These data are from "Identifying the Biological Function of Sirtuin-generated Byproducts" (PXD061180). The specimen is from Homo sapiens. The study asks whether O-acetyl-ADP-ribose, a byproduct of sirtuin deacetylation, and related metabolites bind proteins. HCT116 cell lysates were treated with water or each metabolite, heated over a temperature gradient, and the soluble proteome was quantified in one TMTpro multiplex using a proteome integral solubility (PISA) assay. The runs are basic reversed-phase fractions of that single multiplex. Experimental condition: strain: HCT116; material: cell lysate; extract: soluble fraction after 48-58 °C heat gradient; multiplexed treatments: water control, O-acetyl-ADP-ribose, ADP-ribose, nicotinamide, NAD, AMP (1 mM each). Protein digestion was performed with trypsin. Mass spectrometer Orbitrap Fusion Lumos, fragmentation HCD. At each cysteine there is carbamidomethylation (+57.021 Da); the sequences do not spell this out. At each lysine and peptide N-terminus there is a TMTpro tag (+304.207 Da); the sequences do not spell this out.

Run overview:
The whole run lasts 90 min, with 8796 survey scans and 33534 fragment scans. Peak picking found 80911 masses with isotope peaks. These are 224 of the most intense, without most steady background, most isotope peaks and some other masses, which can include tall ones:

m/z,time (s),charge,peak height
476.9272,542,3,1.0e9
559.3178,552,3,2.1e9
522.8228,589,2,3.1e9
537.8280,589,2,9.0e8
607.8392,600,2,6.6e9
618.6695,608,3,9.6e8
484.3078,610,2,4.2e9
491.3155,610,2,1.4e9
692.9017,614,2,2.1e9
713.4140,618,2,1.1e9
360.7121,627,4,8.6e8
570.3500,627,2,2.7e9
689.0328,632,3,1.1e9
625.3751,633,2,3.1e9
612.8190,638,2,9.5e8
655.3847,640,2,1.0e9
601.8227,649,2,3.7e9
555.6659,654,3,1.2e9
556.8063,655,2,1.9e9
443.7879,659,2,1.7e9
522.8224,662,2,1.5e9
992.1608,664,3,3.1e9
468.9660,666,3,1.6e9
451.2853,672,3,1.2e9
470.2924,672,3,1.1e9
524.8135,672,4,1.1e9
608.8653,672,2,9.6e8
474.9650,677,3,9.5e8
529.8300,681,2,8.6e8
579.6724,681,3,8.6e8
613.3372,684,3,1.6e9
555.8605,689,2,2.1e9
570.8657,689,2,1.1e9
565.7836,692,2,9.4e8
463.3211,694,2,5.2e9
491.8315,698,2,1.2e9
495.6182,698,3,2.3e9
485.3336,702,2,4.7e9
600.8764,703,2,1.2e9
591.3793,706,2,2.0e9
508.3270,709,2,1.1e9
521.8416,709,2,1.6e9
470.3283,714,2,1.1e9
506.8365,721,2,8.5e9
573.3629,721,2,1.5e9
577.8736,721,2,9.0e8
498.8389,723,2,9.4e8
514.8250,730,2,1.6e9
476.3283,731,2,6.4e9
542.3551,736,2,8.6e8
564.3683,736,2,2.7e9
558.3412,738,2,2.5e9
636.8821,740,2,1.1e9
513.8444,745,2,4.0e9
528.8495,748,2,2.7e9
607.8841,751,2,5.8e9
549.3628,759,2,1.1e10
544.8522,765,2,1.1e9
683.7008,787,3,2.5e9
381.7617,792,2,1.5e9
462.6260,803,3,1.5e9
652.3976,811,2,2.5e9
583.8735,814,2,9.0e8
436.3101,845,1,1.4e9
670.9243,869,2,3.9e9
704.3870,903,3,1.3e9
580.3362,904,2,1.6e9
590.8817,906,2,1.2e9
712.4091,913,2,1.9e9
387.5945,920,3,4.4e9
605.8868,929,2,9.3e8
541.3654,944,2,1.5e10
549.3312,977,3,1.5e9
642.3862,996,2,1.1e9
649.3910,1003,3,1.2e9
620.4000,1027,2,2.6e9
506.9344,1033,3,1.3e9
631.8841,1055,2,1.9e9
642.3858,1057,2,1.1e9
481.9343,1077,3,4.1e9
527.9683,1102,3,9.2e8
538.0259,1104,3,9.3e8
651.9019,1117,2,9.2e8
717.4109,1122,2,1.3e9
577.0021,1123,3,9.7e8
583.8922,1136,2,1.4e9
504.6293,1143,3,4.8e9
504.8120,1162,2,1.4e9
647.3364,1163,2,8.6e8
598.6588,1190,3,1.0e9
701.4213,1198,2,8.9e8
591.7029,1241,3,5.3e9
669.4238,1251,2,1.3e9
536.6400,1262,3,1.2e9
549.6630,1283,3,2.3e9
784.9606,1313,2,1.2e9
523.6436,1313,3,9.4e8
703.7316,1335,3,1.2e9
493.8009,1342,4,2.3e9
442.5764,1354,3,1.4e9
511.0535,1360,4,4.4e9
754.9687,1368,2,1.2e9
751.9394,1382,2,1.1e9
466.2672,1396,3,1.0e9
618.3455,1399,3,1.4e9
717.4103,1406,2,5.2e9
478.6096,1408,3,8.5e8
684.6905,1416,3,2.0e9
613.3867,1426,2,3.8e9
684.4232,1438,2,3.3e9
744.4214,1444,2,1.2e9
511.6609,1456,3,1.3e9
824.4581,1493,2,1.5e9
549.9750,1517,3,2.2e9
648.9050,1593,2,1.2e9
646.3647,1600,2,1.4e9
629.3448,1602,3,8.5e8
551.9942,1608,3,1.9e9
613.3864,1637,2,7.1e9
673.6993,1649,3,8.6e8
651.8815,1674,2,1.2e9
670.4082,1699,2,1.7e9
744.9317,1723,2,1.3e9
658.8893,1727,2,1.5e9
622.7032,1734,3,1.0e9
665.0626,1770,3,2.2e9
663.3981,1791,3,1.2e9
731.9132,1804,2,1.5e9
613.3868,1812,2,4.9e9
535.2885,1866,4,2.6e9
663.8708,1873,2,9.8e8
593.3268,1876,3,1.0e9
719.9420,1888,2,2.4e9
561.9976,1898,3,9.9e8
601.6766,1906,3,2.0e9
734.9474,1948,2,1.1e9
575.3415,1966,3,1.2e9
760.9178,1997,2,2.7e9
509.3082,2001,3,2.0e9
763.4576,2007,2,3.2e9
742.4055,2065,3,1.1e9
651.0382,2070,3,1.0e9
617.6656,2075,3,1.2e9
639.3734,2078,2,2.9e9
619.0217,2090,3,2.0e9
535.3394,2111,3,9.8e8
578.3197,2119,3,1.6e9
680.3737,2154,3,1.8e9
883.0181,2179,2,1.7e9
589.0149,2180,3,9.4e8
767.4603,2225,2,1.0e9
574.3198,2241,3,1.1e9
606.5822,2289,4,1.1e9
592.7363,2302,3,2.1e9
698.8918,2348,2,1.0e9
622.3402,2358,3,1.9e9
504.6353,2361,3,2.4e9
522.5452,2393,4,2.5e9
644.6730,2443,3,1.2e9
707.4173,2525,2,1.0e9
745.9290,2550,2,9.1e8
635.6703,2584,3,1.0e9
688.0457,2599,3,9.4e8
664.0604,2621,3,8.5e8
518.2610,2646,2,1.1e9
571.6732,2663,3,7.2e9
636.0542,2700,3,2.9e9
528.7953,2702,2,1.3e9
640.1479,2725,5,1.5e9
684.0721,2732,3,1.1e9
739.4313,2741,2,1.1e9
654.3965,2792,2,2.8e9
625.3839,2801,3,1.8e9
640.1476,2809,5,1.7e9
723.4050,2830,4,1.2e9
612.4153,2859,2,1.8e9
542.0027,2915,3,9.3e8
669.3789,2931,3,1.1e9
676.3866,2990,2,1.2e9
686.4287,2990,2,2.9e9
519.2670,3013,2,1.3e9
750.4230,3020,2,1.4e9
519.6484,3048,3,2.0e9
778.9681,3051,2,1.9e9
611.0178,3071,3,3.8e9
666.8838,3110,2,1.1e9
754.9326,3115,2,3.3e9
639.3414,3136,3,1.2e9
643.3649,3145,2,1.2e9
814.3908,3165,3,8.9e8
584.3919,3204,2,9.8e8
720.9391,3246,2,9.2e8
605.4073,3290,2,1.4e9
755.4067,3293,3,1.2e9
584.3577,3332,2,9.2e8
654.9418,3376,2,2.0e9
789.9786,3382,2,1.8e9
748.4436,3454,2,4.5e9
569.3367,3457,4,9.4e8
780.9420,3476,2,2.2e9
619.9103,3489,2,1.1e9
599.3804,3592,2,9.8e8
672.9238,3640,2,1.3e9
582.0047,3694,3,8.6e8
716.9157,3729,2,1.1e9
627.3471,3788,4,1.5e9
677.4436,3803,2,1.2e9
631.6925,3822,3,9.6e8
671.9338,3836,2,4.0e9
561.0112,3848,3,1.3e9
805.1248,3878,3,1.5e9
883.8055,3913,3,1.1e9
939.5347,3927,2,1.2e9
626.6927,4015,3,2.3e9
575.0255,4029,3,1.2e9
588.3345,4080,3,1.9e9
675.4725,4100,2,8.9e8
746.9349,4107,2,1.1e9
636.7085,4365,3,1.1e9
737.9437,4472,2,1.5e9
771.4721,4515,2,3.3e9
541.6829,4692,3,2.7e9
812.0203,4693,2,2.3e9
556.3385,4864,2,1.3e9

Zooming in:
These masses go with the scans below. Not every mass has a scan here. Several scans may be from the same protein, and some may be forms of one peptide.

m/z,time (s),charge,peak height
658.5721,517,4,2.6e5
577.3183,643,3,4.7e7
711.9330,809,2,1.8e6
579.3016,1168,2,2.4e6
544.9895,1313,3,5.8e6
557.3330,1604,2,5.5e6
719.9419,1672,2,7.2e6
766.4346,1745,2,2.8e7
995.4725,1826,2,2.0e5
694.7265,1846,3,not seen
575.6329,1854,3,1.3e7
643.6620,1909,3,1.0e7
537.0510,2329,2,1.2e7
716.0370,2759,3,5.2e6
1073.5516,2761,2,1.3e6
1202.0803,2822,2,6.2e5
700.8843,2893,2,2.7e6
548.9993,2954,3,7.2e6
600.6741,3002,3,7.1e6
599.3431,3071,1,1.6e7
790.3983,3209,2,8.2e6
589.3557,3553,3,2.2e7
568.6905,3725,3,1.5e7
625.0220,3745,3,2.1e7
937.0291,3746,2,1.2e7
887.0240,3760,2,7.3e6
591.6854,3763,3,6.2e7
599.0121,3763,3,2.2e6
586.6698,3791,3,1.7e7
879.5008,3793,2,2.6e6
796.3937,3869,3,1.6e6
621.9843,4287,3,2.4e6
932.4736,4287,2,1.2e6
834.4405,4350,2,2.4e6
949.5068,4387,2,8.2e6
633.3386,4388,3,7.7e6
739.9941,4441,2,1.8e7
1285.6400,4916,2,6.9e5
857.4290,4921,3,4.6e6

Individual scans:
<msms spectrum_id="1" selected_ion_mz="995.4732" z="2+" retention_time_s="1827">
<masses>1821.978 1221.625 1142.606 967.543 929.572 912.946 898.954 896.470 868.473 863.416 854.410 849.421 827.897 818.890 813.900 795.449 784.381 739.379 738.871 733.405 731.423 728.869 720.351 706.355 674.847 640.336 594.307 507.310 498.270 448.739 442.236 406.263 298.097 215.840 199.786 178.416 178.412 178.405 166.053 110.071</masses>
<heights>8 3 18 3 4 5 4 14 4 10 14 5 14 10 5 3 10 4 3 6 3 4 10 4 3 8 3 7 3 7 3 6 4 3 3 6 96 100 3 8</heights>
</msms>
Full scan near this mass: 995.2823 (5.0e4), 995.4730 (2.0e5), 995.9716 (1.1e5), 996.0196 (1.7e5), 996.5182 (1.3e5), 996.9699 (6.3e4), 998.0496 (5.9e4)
Labelled peaks: no assignments
Top candidate: no confident match

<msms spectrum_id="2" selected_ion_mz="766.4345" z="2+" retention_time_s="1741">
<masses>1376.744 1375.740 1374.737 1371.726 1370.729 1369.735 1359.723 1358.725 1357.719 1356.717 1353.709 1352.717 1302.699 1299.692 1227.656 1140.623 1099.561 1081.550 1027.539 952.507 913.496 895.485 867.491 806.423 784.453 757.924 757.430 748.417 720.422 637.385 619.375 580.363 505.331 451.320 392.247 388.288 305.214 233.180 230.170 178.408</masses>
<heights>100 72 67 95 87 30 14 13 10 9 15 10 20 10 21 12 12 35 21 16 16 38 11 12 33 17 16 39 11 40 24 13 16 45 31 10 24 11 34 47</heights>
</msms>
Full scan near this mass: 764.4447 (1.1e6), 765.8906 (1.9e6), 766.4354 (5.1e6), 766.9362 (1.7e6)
Labelled peaks:
y1 +K: 451.320
b5: 806.423
b7 +FQ: 1081.550
y5-H2O: 952.507
parent-H2O²⁺: 757.430
parent-NH3²⁺: 757.924
intact tag: 305.214
Top candidate: GLSEDFQK
Assignment confidence: 60%
Next best: SIMTSAEGK - 5%
More than one peptide fits the precursor and some of the fragments.

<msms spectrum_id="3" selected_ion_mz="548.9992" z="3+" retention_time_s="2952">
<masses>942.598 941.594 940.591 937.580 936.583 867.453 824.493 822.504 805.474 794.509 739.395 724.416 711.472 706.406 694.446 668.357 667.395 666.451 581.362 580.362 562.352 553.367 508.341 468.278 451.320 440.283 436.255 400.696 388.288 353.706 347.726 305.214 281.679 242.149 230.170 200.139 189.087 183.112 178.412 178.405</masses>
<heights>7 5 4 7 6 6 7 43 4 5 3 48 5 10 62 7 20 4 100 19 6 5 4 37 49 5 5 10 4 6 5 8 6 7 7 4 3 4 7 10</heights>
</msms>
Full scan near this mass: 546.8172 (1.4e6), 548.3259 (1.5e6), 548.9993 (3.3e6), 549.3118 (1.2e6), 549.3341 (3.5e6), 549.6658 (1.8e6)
Labelled peaks:
y1 +K: 451.320
y2 +E: 580.362
y3 +S: 667.395
y4 +G: 724.416
b1 +Y: 468.278
b2 +L: 581.362
b3 +L: 694.446
b4 +Q: 822.504
y2-H2O: 562.352
y2-H2O²⁺: 281.679
y4-H2O: 706.406
y4-H2O²⁺: 353.706
b4-NH3: 805.474
a1: 440.283
a2: 553.367
a3: 666.451
a4: 794.509
internal LQ: 242.149
intact tag: 305.214
Top candidate: YLLQVGSEK
Assignment confidence: 99%

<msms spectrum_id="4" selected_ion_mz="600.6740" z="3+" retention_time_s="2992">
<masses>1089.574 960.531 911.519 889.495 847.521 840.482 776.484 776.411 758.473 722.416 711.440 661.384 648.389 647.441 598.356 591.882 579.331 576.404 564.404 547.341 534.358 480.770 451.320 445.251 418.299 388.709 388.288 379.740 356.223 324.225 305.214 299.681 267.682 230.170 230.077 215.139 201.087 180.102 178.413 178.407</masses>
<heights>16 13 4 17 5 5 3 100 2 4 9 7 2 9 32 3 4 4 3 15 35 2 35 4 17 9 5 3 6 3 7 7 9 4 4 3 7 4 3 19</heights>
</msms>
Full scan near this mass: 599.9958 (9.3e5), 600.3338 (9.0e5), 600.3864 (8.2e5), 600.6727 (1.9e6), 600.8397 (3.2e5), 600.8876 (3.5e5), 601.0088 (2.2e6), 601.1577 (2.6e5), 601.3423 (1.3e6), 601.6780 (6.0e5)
Labelled peaks:
y1 +K: 451.320
y2 +M[+15.9949]: 598.356
y2²⁺: 299.681
y3 +I: 711.440
y3²⁺: 356.223
y4 +E: 840.482
y5 +A: 911.519
b1 +L: 418.299
b2 +E: 547.341
b3 +N: 661.384
b4 +D: 776.411
b5 +I: 889.495
b6 +A: 960.531
b7 +E: 1089.574
y2-CH4SO: 534.358
y2-CH4SO²⁺: 267.682
y3-CH4SO: 647.441
y3-CH4SO²⁺: 324.225
y4-CH4SO: 776.484
y5-CH4SO: 847.521
internal AE: 201.087
internal ND: 230.077
intact tag: 305.214
Top candidate: LENDIAEIM[+15.9949]K
Assignment confidence: 99%

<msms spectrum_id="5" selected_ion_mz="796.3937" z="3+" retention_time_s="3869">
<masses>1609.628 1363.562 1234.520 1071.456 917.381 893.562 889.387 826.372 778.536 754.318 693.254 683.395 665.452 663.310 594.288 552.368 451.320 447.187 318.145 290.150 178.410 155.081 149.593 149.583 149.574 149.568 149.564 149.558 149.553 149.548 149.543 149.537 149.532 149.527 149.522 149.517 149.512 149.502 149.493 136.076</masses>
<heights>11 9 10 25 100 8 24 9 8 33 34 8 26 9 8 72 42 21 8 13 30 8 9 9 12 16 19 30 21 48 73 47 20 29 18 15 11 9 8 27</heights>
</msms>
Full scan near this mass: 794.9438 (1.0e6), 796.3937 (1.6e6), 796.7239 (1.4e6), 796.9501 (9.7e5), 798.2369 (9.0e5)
Labelled peaks:
y1 +K: 451.320
y2 +T: 552.368
y3 +L: 665.452
y4 +L: 778.536
y5 +D: 893.562
b2 +CE: 594.288
b3 +C: 754.318
b4 +Y: 917.381
b6 +PG: 1071.456
b7 +Y: 1234.520
b8 +E: 1363.562
b10 +MD: 1609.628
a4: 889.387
internal PG: 155.081
internal YPG: 318.145
internal PGYE: 447.187
internal PGYEMD: 693.254
Y immonium: 136.076
Top candidate: CECYPGYEMDLLTK
Assignment confidence: 99%

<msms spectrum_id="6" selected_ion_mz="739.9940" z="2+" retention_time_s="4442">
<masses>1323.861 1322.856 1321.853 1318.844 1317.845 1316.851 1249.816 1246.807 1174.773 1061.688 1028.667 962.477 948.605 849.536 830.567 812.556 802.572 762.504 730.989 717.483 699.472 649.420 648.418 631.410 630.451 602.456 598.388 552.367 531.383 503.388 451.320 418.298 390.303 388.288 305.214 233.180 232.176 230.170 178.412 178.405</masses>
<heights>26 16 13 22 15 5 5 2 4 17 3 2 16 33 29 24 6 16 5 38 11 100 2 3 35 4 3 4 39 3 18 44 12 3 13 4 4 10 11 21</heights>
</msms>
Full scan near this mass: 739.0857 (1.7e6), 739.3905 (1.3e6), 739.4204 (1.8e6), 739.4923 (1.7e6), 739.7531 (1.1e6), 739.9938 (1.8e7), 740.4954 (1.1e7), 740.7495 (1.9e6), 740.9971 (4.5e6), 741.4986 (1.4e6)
Labelled peaks:
y1 +K: 451.320
y2 +T: 552.367
y3 +P: 649.420
y4 +L: 762.504
y5 +S: 849.536
y6 +V: 948.605
y7 +L: 1061.688
b1 +L: 418.298
b2 +L: 531.383
b3 +V: 630.451
b4 +S: 717.483
b5 +L: 830.567
b7 +PT: 1028.667
y3-H2O: 631.410
b4-H2O: 699.472
b5-H2O: 812.556
a1: 390.303
a2: 503.388
a3: 602.456
a5: 802.572
parent-H2O²⁺: 730.989
intact tag: 305.214
Top candidate: LLVSLPTK
Assignment confidence: 99%

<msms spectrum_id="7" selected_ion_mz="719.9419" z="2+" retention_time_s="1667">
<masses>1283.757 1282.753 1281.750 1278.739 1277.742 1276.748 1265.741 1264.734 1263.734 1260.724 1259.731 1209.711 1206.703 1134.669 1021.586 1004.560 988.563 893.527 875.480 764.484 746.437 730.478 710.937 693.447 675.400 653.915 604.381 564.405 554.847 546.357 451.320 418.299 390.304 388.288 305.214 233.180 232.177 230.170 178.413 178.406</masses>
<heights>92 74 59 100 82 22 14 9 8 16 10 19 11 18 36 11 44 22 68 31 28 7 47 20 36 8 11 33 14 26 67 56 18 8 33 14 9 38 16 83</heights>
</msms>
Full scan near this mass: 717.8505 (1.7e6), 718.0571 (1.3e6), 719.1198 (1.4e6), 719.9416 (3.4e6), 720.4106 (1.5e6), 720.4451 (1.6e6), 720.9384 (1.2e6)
Labelled peaks:
y1 +K: 451.320
y2 +I: 564.405
y3 +E: 693.447
y4 +A: 764.484
y5 +E: 893.527
y6 +Q: 1021.586
b1 +L: 418.299
b2 +Q: 546.357
b3 +E: 675.400
b4 +A: 746.437
b5 +E: 875.480
b6 +I: 988.563
y6-NH3: 1004.560
a1: 390.304
parent-H2O²⁺: 710.937
intact tag: 305.214
Top candidate: LQEAEIK
Assignment confidence: 90%
Next best: IQEAELK - 5%
Leucine and isoleucine cannot be told apart here.

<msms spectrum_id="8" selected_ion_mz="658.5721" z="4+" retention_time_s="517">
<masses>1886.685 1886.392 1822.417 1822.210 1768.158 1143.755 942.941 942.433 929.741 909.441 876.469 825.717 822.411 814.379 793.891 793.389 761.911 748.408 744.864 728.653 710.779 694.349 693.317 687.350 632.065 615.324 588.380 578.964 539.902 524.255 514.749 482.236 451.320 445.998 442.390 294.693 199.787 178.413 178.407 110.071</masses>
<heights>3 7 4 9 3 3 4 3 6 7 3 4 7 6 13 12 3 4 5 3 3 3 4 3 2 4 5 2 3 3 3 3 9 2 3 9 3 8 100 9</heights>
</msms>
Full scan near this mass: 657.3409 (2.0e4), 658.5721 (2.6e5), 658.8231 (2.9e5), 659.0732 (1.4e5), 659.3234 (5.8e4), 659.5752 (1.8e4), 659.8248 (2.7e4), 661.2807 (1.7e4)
Labelled peaks: no assignments
Top candidate: not identified

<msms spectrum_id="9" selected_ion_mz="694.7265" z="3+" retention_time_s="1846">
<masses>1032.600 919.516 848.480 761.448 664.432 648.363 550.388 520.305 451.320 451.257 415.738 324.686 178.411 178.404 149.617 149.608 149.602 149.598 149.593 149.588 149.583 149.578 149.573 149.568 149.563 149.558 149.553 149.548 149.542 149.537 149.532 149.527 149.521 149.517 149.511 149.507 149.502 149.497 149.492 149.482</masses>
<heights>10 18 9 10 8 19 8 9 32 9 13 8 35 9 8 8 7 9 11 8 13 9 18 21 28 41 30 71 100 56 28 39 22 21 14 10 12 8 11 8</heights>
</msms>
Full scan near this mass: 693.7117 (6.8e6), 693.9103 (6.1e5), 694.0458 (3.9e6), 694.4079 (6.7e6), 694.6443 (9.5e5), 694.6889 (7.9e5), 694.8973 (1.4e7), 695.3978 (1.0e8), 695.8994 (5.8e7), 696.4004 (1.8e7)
Labelled peaks:
y1 +K: 451.320
y2 +V: 550.388
y3 +N: 664.432
b2 +SQ: 520.305
b3 +Q: 648.363
b4 +L: 761.448
b5 +S: 848.480
b6 +A: 919.516
b7 +L: 1032.600
Top candidate: SQQLSALQEENVK
Assignment confidence: 99%

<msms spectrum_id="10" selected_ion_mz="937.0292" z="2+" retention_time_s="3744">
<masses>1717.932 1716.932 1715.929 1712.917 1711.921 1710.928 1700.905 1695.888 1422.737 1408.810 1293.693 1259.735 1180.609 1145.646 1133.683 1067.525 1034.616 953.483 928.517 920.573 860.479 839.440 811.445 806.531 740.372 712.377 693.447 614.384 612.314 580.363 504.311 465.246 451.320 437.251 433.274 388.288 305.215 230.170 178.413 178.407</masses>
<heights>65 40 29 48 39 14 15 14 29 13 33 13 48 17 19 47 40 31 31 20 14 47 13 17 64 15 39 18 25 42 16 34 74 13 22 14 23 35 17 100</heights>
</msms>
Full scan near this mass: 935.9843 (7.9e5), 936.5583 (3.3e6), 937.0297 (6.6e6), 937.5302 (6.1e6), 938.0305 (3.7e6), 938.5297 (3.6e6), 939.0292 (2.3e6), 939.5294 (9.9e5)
Labelled peaks:
y1 +K: 451.320
y2 +E: 580.363
y3 +L: 693.447
y4 +L: 806.531
y5 +N: 920.573
y6 +N: 1034.616
y7 +V: 1133.683
y9 +FQ: 1408.810
b1 +C: 465.246
b2 +F: 612.314
b3 +Q: 740.372
b4 +V: 839.440
b5 +N: 953.483
b6 +N: 1067.525
b7 +L: 1180.609
b8 +L: 1293.693
b9 +E: 1422.737
a1: 437.251
a3: 712.377
a4: 811.445
parent-NH3²⁺: 928.517
intact tag: 305.215
Top candidate: CFQVNNLLEK
Assignment confidence: 99%

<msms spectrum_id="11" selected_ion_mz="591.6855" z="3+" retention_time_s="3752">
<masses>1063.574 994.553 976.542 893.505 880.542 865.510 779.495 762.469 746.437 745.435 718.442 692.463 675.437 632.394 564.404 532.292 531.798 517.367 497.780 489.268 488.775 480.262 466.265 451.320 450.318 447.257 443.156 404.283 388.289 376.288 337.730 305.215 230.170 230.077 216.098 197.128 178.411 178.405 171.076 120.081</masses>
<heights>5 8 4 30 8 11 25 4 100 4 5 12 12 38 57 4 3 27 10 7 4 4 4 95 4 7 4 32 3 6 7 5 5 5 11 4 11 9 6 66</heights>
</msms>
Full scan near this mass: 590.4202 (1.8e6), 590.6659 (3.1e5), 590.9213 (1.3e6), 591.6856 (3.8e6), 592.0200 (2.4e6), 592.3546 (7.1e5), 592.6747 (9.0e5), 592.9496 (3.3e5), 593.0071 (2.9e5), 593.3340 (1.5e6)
Labelled peaks:
y1 +K: 451.320
y2 +L: 564.404
y3 +Q: 692.463
y4 +S: 779.495
y5 +T: 880.542
b1 +V: 404.283
b2 +I: 517.367
b3 +D: 632.394
b4 +N: 746.437
b5 +F: 893.505
b6 +T: 994.553
y3-NH3: 675.437
y4-NH3: 762.469
b6-H2O: 976.542
b7-H2O: 1063.574
a1: 376.288
a4: 718.442
a5: 865.510
internal SQ: 216.098
internal DN: 230.077
F immonium: 120.081
intact tag: 305.215
Top candidate: VIDNFTSQLK
Assignment confidence: 99%

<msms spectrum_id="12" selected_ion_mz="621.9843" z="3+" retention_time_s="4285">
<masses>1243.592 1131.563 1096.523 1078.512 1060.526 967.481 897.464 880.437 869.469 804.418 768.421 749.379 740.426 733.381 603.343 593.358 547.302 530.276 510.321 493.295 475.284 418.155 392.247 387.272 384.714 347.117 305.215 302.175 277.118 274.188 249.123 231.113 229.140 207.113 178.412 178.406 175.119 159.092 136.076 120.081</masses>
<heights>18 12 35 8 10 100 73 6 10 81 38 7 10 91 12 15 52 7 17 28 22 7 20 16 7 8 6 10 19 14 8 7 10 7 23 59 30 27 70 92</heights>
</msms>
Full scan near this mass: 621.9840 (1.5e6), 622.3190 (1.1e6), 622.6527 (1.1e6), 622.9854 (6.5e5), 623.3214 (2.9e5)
Labelled peaks:
y1 +R: 175.119
y2 +V: 274.188
y3 +L: 387.272
y4 +C: 547.302
y5 +W: 733.381
y6 +A: 804.418
y7 +Y: 967.481
y8 +E: 1096.523
y9 +F: 1243.592
b1 +S: 392.247
b2 +T: 493.295
b4 +QF: 768.421
b5 +E: 897.464
b6 +Y: 1060.526
b7 +A: 1131.563
y4-NH3: 530.276
y8-H2O: 1078.512
b2-H2O: 475.284
b3-H2O: 603.343
b5-NH3: 880.437
a3: 593.358
a4: 740.426
a5: 869.469
internal FE-CO: 249.123
internal FE: 277.118
internal WC: 347.117
internal AWC: 418.155
F immonium: 120.081
Y immonium: 136.076
W immonium: 159.092
intact tag: 305.215
Top candidate: STQFEYAWCLVR
Assignment confidence: 99%

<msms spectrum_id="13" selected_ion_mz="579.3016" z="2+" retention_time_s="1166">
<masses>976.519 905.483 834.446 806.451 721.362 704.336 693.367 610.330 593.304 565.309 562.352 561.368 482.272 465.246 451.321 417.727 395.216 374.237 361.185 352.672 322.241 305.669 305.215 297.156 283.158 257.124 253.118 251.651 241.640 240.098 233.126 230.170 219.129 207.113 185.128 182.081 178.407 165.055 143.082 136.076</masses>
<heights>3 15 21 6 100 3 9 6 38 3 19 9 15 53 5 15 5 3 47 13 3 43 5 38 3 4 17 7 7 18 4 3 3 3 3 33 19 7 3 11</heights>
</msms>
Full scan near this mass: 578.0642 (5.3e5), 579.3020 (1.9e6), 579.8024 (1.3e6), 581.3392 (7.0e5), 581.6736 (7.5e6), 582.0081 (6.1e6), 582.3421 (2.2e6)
Labelled peaks:
y1 +Y: 182.081
y2 +A: 253.118
b1 +C: 465.246
b2 +Q: 593.304
b3 +Q: 721.362
b4 +L: 834.446
b5 +A: 905.483
b6 +A: 976.519
b3-NH3: 704.336
a4: 806.451
internal AA: 143.082
internal LA: 185.128
internal QQ: 257.124
Y immonium: 136.076
intact tag: 305.215
Top candidate: CQQLAAY
Assignment confidence: 99%

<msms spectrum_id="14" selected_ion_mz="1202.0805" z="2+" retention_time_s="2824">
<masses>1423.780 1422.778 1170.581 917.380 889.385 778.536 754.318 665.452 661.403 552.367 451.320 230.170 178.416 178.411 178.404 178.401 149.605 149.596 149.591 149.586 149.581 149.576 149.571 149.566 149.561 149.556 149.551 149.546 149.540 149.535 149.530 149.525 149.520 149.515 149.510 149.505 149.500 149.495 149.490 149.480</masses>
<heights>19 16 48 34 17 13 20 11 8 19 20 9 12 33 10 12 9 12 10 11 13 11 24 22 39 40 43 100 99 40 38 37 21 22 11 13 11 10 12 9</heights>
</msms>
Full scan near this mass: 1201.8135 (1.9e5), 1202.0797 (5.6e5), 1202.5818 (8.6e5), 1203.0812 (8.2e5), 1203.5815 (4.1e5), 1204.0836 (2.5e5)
Compared with scan 5, this peptide measures about 15.99 Da heavier. Recurring here: that scan's b3, b4, y1, y2, y3 and y4.
Labelled peaks:
y1 +K: 451.320
y2 +T: 552.367
y3 +L: 665.452
y4 +L: 778.536
b3 +CEC: 754.318
b4 +Y: 917.380
y10-CH4SO: 1422.778
a4: 889.385
y10-CH4SO iso1: 1423.780
Top candidate: CECYPGYEM[+15.9949]DLLTK
Assignment confidence: 90%

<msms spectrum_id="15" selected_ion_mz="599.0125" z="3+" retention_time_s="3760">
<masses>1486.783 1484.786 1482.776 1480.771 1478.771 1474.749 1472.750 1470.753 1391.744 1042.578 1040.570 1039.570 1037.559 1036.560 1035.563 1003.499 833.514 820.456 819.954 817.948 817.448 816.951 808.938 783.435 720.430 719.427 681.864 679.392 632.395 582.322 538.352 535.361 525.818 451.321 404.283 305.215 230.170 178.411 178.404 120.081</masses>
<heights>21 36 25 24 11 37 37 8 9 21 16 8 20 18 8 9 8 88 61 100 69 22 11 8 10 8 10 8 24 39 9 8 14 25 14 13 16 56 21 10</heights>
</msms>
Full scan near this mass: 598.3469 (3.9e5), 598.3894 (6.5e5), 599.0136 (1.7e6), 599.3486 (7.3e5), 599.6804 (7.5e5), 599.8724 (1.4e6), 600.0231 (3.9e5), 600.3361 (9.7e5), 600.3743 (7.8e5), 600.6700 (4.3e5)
Labelled peaks: no assignments
Top candidate: unknown

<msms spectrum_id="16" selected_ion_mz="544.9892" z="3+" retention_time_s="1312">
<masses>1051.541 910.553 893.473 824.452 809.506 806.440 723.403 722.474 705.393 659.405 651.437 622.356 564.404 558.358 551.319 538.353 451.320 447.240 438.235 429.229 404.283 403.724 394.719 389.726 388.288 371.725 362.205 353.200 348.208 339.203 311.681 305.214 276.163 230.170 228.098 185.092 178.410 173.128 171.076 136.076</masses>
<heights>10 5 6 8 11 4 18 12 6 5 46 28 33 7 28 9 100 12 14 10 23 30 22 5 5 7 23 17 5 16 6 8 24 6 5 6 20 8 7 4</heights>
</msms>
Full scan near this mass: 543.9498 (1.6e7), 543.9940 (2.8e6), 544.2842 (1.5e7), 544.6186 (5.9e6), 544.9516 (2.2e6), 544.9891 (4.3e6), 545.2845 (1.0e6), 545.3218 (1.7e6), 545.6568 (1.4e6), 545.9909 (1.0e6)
Labelled peaks:
y1 +K: 451.320
y2 +L: 564.404
y3 +S: 651.437
y4 +A: 722.474
y5 +S: 809.506
y6 +T: 910.553
b1 +V: 404.283
b2 +M[+15.9949]: 551.319
b3 +A: 622.356
b4 +T: 723.403
b5 +T: 824.452
b3-CH4SO: 558.358
b4-CH4SO: 659.405
b4-H2O: 705.393
b5-H2O: 806.440
b6-H2O: 893.473
b8-H2O: 1051.541
intact tag: 305.214
Top candidate: VM[+15.9949]ATTSASLK
Assignment confidence: 99%

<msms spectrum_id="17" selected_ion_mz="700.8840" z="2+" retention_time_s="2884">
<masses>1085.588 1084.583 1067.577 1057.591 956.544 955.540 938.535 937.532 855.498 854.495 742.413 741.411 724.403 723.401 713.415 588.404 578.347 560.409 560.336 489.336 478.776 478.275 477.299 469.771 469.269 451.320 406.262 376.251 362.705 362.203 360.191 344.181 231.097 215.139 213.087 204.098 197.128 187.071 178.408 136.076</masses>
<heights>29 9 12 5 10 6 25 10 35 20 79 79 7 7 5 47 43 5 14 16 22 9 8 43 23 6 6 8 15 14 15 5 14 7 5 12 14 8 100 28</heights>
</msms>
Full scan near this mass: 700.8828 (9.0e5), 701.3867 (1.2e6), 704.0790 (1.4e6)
Labelled peaks:
y2 +AN: 204.098
b1 +T: 406.262
b2 +A: 477.299
b3 +T: 578.347
b4 +Y: 741.411
b5 +I: 854.495
b6 +T: 955.540
b7 +E: 1084.583
y2-NH3: 187.071
b3-H2O: 560.336
b4-H2O: 723.401
b6-H2O: 937.532
a4: 713.415
internal ITE: 344.181
Y immonium: 136.076
Top candidate: TATYITELAN
Assignment confidence: 99%

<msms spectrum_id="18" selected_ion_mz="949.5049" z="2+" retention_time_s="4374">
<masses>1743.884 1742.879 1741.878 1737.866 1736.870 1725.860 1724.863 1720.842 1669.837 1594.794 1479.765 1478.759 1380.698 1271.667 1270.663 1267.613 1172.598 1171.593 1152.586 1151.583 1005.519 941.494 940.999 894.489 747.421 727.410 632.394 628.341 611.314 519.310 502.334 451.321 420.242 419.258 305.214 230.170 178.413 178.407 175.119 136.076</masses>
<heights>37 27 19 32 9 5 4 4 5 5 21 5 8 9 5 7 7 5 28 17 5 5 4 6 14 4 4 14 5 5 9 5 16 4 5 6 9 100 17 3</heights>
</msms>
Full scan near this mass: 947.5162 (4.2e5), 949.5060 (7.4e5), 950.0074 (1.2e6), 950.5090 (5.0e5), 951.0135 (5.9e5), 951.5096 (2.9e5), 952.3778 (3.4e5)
Labelled peaks:
y1 +R: 175.119
y5: 628.341
y6 +V: 727.410
y9 +FYN: 1151.583
y12 +VLD: 1478.759
b1 +D: 420.242
b2 +V: 519.310
b3 +L: 632.394
b4 +D: 747.421
b5 +F: 894.489
b7 +YN: 1171.593
b8 +V: 1270.663
y5-NH3: 611.314
Y immonium: 136.076
intact tag: 305.214
b7 iso1: 1172.598
Top candidate: DVLDFYNVPIQDR
Assignment confidence: 99%

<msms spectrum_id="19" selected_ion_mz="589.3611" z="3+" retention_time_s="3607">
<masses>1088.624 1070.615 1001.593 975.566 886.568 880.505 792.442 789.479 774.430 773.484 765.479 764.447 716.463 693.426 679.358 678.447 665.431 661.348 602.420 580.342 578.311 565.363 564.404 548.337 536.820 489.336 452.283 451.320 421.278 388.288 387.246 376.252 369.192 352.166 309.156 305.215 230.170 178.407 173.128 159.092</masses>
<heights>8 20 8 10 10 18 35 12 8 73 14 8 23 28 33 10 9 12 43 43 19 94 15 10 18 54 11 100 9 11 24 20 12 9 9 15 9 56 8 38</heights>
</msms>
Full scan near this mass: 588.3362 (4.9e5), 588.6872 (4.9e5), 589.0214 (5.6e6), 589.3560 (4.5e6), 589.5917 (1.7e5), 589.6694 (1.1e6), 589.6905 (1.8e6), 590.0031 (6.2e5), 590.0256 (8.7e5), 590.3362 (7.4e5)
Labelled peaks:
y1 +K: 451.320
y2 +N: 565.363
y3 +I: 678.447
y4 +S: 765.479
y5 +D: 880.505
b1 +A: 376.252
b2 +I: 489.336
b3 +L: 602.420
b4 +N: 716.463
b5 +G: 773.484
b6 +I: 886.568
b7 +D: 1001.593
b8 +S: 1088.624
y2-NH3: 548.337
b8-H2O: 1070.615
intact tag: 305.215
Top candidate: AILNGIDSINK
Assignment confidence: 99%

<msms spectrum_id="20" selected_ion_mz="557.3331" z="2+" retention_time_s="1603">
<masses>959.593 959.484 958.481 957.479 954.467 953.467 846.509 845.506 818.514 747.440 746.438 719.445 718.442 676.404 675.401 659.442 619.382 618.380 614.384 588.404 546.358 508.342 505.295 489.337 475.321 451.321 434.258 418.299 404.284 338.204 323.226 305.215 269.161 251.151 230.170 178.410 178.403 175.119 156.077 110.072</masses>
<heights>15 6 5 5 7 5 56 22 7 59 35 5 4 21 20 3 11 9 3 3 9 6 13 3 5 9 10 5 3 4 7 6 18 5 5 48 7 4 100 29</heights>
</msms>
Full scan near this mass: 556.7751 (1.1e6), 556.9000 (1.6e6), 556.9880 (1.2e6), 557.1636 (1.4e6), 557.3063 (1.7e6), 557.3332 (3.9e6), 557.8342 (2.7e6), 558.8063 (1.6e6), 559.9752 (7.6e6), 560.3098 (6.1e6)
Labelled peaks:
y1 +H: 156.077
y2 +I: 269.161
b1 +E: 434.258
b2 +A: 505.295
b3 +I: 618.380
b4 +G: 675.401
b5 +A: 746.438
b6 +V: 845.506
y2-H2O: 251.151
a5: 718.442
H immonium: 110.072
intact tag: 305.215
Top candidate: EAIGAVIH
Assignment confidence: 99%

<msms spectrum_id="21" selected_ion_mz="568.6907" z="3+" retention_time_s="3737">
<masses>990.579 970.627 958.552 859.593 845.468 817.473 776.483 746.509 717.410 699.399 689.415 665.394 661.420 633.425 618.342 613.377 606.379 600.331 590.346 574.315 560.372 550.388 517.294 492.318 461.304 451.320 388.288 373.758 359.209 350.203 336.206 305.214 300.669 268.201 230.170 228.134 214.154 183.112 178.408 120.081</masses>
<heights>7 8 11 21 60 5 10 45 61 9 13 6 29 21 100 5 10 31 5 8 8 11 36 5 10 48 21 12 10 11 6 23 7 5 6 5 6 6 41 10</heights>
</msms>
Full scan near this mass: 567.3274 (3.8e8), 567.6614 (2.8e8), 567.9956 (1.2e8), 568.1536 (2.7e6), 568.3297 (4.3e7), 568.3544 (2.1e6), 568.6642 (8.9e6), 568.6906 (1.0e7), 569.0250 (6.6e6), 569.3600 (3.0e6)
Labelled peaks:
y1 +K: 451.320
y2 +V: 550.388
y4 +PV: 746.509
y4²⁺: 373.758
y5 +L: 859.593
b5: 845.468
b6 +L: 958.552
y6-H2O: 970.627
b4-NH3: 699.399
a5: 817.473
intact tag: 305.214
Top candidate: NPLSELPVVK
Assignment confidence: 90%

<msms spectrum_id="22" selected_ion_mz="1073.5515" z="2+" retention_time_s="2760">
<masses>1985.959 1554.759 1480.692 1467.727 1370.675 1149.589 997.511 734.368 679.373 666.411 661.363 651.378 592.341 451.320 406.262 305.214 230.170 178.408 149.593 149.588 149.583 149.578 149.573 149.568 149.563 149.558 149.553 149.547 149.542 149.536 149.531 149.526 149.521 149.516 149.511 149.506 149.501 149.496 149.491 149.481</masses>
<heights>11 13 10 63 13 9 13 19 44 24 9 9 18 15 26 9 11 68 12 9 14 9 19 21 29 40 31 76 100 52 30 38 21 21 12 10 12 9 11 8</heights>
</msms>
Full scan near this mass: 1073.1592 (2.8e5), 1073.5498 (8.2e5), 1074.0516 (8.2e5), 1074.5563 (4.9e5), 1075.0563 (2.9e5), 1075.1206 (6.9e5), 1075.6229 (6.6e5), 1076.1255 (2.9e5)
Labelled peaks:
y1 +K: 451.320
y3 +SQ: 666.411
y6 +SED: 997.511
y9 +PFE: 1370.675
y10 +P: 1467.727
y10²⁺: 734.368
y11 +S: 1554.759
b1 +T: 406.262
b2 +W: 592.341
b3 +S: 679.373
b7: 1149.589
b10 +SED: 1480.692
b3-H2O: 661.363
a3: 651.378
intact tag: 305.214
Top candidate: TWSPPFESEDSQK
Assignment confidence: 99%

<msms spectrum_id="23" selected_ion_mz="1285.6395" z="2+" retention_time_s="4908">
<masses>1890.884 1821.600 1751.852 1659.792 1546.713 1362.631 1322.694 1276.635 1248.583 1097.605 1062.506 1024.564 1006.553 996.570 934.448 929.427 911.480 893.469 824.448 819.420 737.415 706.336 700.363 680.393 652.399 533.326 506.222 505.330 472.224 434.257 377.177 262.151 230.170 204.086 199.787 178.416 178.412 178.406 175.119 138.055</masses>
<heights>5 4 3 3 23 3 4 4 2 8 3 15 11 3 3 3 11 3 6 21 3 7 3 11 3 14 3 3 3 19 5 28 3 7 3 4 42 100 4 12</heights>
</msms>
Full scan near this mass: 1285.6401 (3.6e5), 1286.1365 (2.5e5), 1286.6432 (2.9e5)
Labelled peaks:
y1 +R: 175.119
y2 +S: 262.151
y3 +D: 377.177
y4 +E: 506.222
y6 +SL: 706.336
y7 +I: 819.420
y8 +D: 934.448
y9 +Q: 1062.506
y10 +W: 1248.583
y11 +N: 1362.631
y13 +PS: 1546.713
y14 +L: 1659.792
y17 +GSS: 1890.884
b1 +E: 434.257
b2 +V: 533.326
b3 +F: 680.393
b4 +G: 737.415
b5 +S: 824.448
b6 +S: 911.480
b7 +L: 1024.564
b10 +PSN: 1322.694
b13 +WQD: 1751.852
b6-H2O: 893.469
b7-H2O: 1006.553
a2: 505.330
a3: 652.399
a7: 996.570
parent-H2O²⁺: 1276.635
Top candidate: EVFGSSLPSNWQDISLEDSR
Assignment confidence: 99%

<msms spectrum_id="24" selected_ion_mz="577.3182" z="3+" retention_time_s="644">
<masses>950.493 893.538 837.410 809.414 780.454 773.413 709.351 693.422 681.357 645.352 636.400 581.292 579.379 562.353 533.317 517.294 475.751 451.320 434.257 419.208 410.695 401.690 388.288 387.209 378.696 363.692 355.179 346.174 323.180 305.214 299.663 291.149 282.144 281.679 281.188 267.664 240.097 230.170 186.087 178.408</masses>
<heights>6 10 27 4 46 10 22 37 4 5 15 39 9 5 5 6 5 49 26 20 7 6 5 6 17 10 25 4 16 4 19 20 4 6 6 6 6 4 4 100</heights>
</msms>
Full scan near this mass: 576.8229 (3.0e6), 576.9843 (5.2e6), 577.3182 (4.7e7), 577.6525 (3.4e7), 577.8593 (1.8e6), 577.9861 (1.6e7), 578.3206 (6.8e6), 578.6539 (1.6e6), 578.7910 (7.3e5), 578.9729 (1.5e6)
Labelled peaks:
y1 +K: 451.320
y2 +Q: 579.379
y3 +G: 636.400
y4 +G: 693.422
y5 +S: 780.454
y6 +L: 893.538
b1 +E: 434.257
b2 +M[+15.9949]: 581.292
b3 +Q: 709.351
b4 +Q: 837.410
b5 +L: 950.493
y2-NH3: 562.353
y2-NH3²⁺: 281.679
b2-CH4SO: 517.294
b3-CH4SO: 645.352
b4-CH4SO: 773.413
a3: 681.357
a4: 809.414
internal GQ: 186.087
intact tag: 305.214
Top candidate: EM[+15.9949]QQLSGGQK
Assignment confidence: 99%

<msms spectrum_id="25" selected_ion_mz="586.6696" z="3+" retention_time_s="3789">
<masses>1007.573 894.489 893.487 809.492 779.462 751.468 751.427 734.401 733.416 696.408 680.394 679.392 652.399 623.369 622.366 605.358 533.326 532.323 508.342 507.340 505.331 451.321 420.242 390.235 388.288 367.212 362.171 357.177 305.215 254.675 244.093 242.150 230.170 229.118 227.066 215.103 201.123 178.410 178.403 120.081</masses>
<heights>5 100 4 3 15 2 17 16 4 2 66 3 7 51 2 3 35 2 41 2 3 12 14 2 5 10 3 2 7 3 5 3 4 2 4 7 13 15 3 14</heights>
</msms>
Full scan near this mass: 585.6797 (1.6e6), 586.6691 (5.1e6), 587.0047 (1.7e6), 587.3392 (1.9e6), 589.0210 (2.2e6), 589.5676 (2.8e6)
Labelled peaks:
y1 +K: 451.321
y2 +G: 508.342
y2²⁺: 254.675
y3 +D: 623.369
y4 +Q: 751.427
b1 +D: 420.242
b2 +L: 533.326
b3 +F: 680.394
b4 +V: 779.462
b5 +D: 894.489
b6 +I: 1007.573
y3-H2O: 605.358
y4-H2O: 733.416
y4-NH3: 734.401
y4-H2O²⁺: 367.212
a2: 505.331
a3: 652.399
a4: 751.468
internal DI-CO: 201.123
internal VD: 215.103
internal DI: 229.118
internal IQ: 242.150
internal QD: 244.093
internal DIQ: 357.177
internal FVD: 362.171
F immonium: 120.081
intact tag: 305.215
Top candidate: DLFVDIQDGK
Assignment confidence: 99%

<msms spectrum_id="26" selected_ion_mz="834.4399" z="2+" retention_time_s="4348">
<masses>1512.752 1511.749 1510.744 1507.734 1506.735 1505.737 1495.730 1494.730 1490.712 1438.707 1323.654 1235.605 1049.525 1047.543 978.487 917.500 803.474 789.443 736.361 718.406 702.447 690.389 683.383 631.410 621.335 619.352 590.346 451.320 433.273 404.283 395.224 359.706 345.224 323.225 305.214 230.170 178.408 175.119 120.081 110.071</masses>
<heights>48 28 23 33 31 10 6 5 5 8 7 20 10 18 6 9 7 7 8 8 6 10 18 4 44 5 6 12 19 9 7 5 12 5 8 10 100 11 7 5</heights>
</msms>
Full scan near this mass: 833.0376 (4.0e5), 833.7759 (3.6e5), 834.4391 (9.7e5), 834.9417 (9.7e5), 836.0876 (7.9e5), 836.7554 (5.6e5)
Labelled peaks:
y1 +R: 175.119
y3 +IG: 345.224
y5 +FE: 621.335
y6 +D: 736.361
y8 +LE: 978.487
y9 +A: 1049.525
y10 +W: 1235.605
b1 +Q: 433.273
b2 +W: 619.352
b3 +A: 690.389
b4 +L: 803.474
b6 +ED: 1047.543
b8 +FE: 1323.654
F immonium: 120.081
intact tag: 305.214
Top candidate: QWALEDFEIGR
Assignment confidence: 99%

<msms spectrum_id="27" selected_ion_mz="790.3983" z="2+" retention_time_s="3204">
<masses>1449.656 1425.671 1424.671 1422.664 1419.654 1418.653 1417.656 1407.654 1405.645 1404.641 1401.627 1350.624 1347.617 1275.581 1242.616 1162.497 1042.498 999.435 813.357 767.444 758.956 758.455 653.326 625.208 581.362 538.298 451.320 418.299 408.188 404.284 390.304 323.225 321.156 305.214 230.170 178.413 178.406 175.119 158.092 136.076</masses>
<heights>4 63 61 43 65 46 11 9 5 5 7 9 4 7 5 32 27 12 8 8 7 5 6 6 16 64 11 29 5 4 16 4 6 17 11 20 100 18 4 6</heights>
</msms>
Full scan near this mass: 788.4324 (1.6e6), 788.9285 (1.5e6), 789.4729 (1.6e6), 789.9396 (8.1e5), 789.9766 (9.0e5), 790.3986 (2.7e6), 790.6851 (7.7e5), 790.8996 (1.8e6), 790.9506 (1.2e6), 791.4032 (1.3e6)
Labelled peaks:
y1 +R: 175.119
y4 +LSY: 538.298
y5 +D: 653.326
y6 +C: 813.357
y7 +W: 999.435
y8 +Y: 1162.497
b1 +I: 418.299
b2 +Y: 581.362
b3 +W: 767.444
b5 +CD: 1042.498
b7 +LS: 1242.616
y1-NH3: 158.092
y2-NH3: 321.156
y3-NH3: 408.188
a1: 390.304
internal YWCD: 625.208
Y immonium: 136.076
intact tag: 305.214
Top candidate: IYWCDLSYR
Assignment confidence: 99%

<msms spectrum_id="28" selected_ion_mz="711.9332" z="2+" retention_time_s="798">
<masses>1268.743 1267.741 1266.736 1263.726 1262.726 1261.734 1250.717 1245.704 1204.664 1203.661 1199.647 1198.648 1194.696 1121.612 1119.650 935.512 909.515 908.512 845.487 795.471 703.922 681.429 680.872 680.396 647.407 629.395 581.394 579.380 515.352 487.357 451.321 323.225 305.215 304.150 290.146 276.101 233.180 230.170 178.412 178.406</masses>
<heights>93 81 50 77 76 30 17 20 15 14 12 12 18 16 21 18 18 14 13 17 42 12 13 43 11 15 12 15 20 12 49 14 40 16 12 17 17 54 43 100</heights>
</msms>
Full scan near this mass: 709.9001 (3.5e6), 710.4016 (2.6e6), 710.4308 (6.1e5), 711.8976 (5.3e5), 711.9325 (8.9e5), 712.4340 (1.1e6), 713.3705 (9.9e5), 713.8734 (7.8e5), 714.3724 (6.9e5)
Labelled peaks:
y1 +K: 451.321
y2 +Q: 579.380
y5 +NNT: 908.512
b2 +PL: 515.352
b3 +N: 629.395
a2: 487.357
intact tag: 305.215
Top candidate: PLNNTQK
Assignment confidence: 65%

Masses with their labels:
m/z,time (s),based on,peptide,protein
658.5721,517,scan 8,unassigned,-
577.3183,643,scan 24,EM[+15.9949]QQLSGGQK,SMC3
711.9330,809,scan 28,PLNNTQK (uncertain),"AURKA, if the peptide is right"
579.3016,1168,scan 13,CQQLAAY,COPS4
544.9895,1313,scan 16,VM[+15.9949]ATTSASLK,CLIP1
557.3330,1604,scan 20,EAIGAVIH,NCDN
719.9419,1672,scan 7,LQEAEIK,CLIP1 (or a close relative)
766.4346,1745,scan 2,GLSEDFQK (uncertain),"NCDN, if the peptide is right"
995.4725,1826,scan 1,unassigned,-
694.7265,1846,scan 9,SQQLSALQEENVK,CLIP1
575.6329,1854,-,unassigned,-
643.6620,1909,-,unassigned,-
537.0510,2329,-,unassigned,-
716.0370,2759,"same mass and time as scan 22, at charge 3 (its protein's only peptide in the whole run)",TWSPPFESEDSQK,INSR (rests on one peptide)
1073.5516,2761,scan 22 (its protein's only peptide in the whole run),TWSPPFESEDSQK,INSR (rests on one peptide)
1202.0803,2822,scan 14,CECYPGYEM[+15.9949]DLLTK,LRP8
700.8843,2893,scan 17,TATYITELAN,AURKA
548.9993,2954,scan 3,YLLQVGSEK,NCDN
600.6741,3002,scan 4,LENDIAEIM[+15.9949]K,CLIP1
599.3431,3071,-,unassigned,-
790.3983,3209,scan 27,IYWCDLSYR,LRP8
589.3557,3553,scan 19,AILNGIDSINK,SMC3
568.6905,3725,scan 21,NPLSELPVVK,LRP8
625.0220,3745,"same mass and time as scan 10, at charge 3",CFQVNNLLEK,COPS4
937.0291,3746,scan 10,CFQVNNLLEK,COPS4
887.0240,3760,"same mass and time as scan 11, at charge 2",VIDNFTSQLK,CLIP1
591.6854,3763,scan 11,VIDNFTSQLK,CLIP1
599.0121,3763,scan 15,unassigned,-
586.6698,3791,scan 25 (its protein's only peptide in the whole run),DLFVDIQDGK,CLMN (rests on one peptide)
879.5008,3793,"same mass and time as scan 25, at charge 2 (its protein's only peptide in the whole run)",DLFVDIQDGK,CLMN (rests on one peptide)
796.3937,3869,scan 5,CECYPGYEMDLLTK,LRP8
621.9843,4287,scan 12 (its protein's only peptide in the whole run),STQFEYAWCLVR,FIS1 (rests on one peptide)
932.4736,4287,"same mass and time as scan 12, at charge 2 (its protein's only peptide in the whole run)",STQFEYAWCLVR,FIS1 (rests on one peptide)
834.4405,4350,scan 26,QWALEDFEIGR,AURKA
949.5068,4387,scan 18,DVLDFYNVPIQDR,MRPL50
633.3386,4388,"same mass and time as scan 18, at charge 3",DVLDFYNVPIQDR,MRPL50
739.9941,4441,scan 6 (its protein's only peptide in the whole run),LLVSLPTK,ARAP1 (rests on one peptide)
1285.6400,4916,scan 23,EVFGSSLPSNWQDISLEDSR,MRPL50
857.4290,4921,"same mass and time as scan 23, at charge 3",EVFGSSLPSNWQDISLEDSR,MRPL50

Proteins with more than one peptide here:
- Scans 3 and 20: 2 peptides of Neurochondrin (NCDN, Q9UBB6). These scans cover residues 370-386 of its 729 residues. Scan 2 may belong here too.
- Scans 4, 7, 9, 11 and 16: 5 peptides of CAP-Gly domain-containing linker protein 1 (CLIP1, P30622). These scans cover residues 299-308, 735-741, 758-767, 926-935 and 1169-1181 of its 1438 residues. 1 of the peptides could also come from a close relative.
- Scans 5, 14, 21 and 27: 3 peptides of Low-density lipoprotein receptor-related protein 8 (LRP8, Q14114). These scans cover residues 399-412, 464-472 and 940-949 of its 963 residues.
- Scans 10 and 13: 2 peptides of COP9 signalosome complex subunit 4 (COPS4, Q9BT78). These scans cover residues 255-261 and 378-387 of its 406 residues.
- Scans 17 and 26: 2 peptides of Aurora kinase A (AURKA, O14965). These scans cover residues 127-137 and 233-242 of its 403 residues. Scan 28 may belong here too.
- Scans 18 and 23: 2 peptides of Large ribosomal subunit protein mL50 (MRPL50, Q8N5N7). These scans cover residues 76-95 and 125-137 of its 158 residues.
- Scans 19 and 24: 2 peptides of Structural maintenance of chromosomes protein 3 (SMC3, Q9UQE7). These scans cover residues 504-514 and 1111-1120 of its 1217 residues.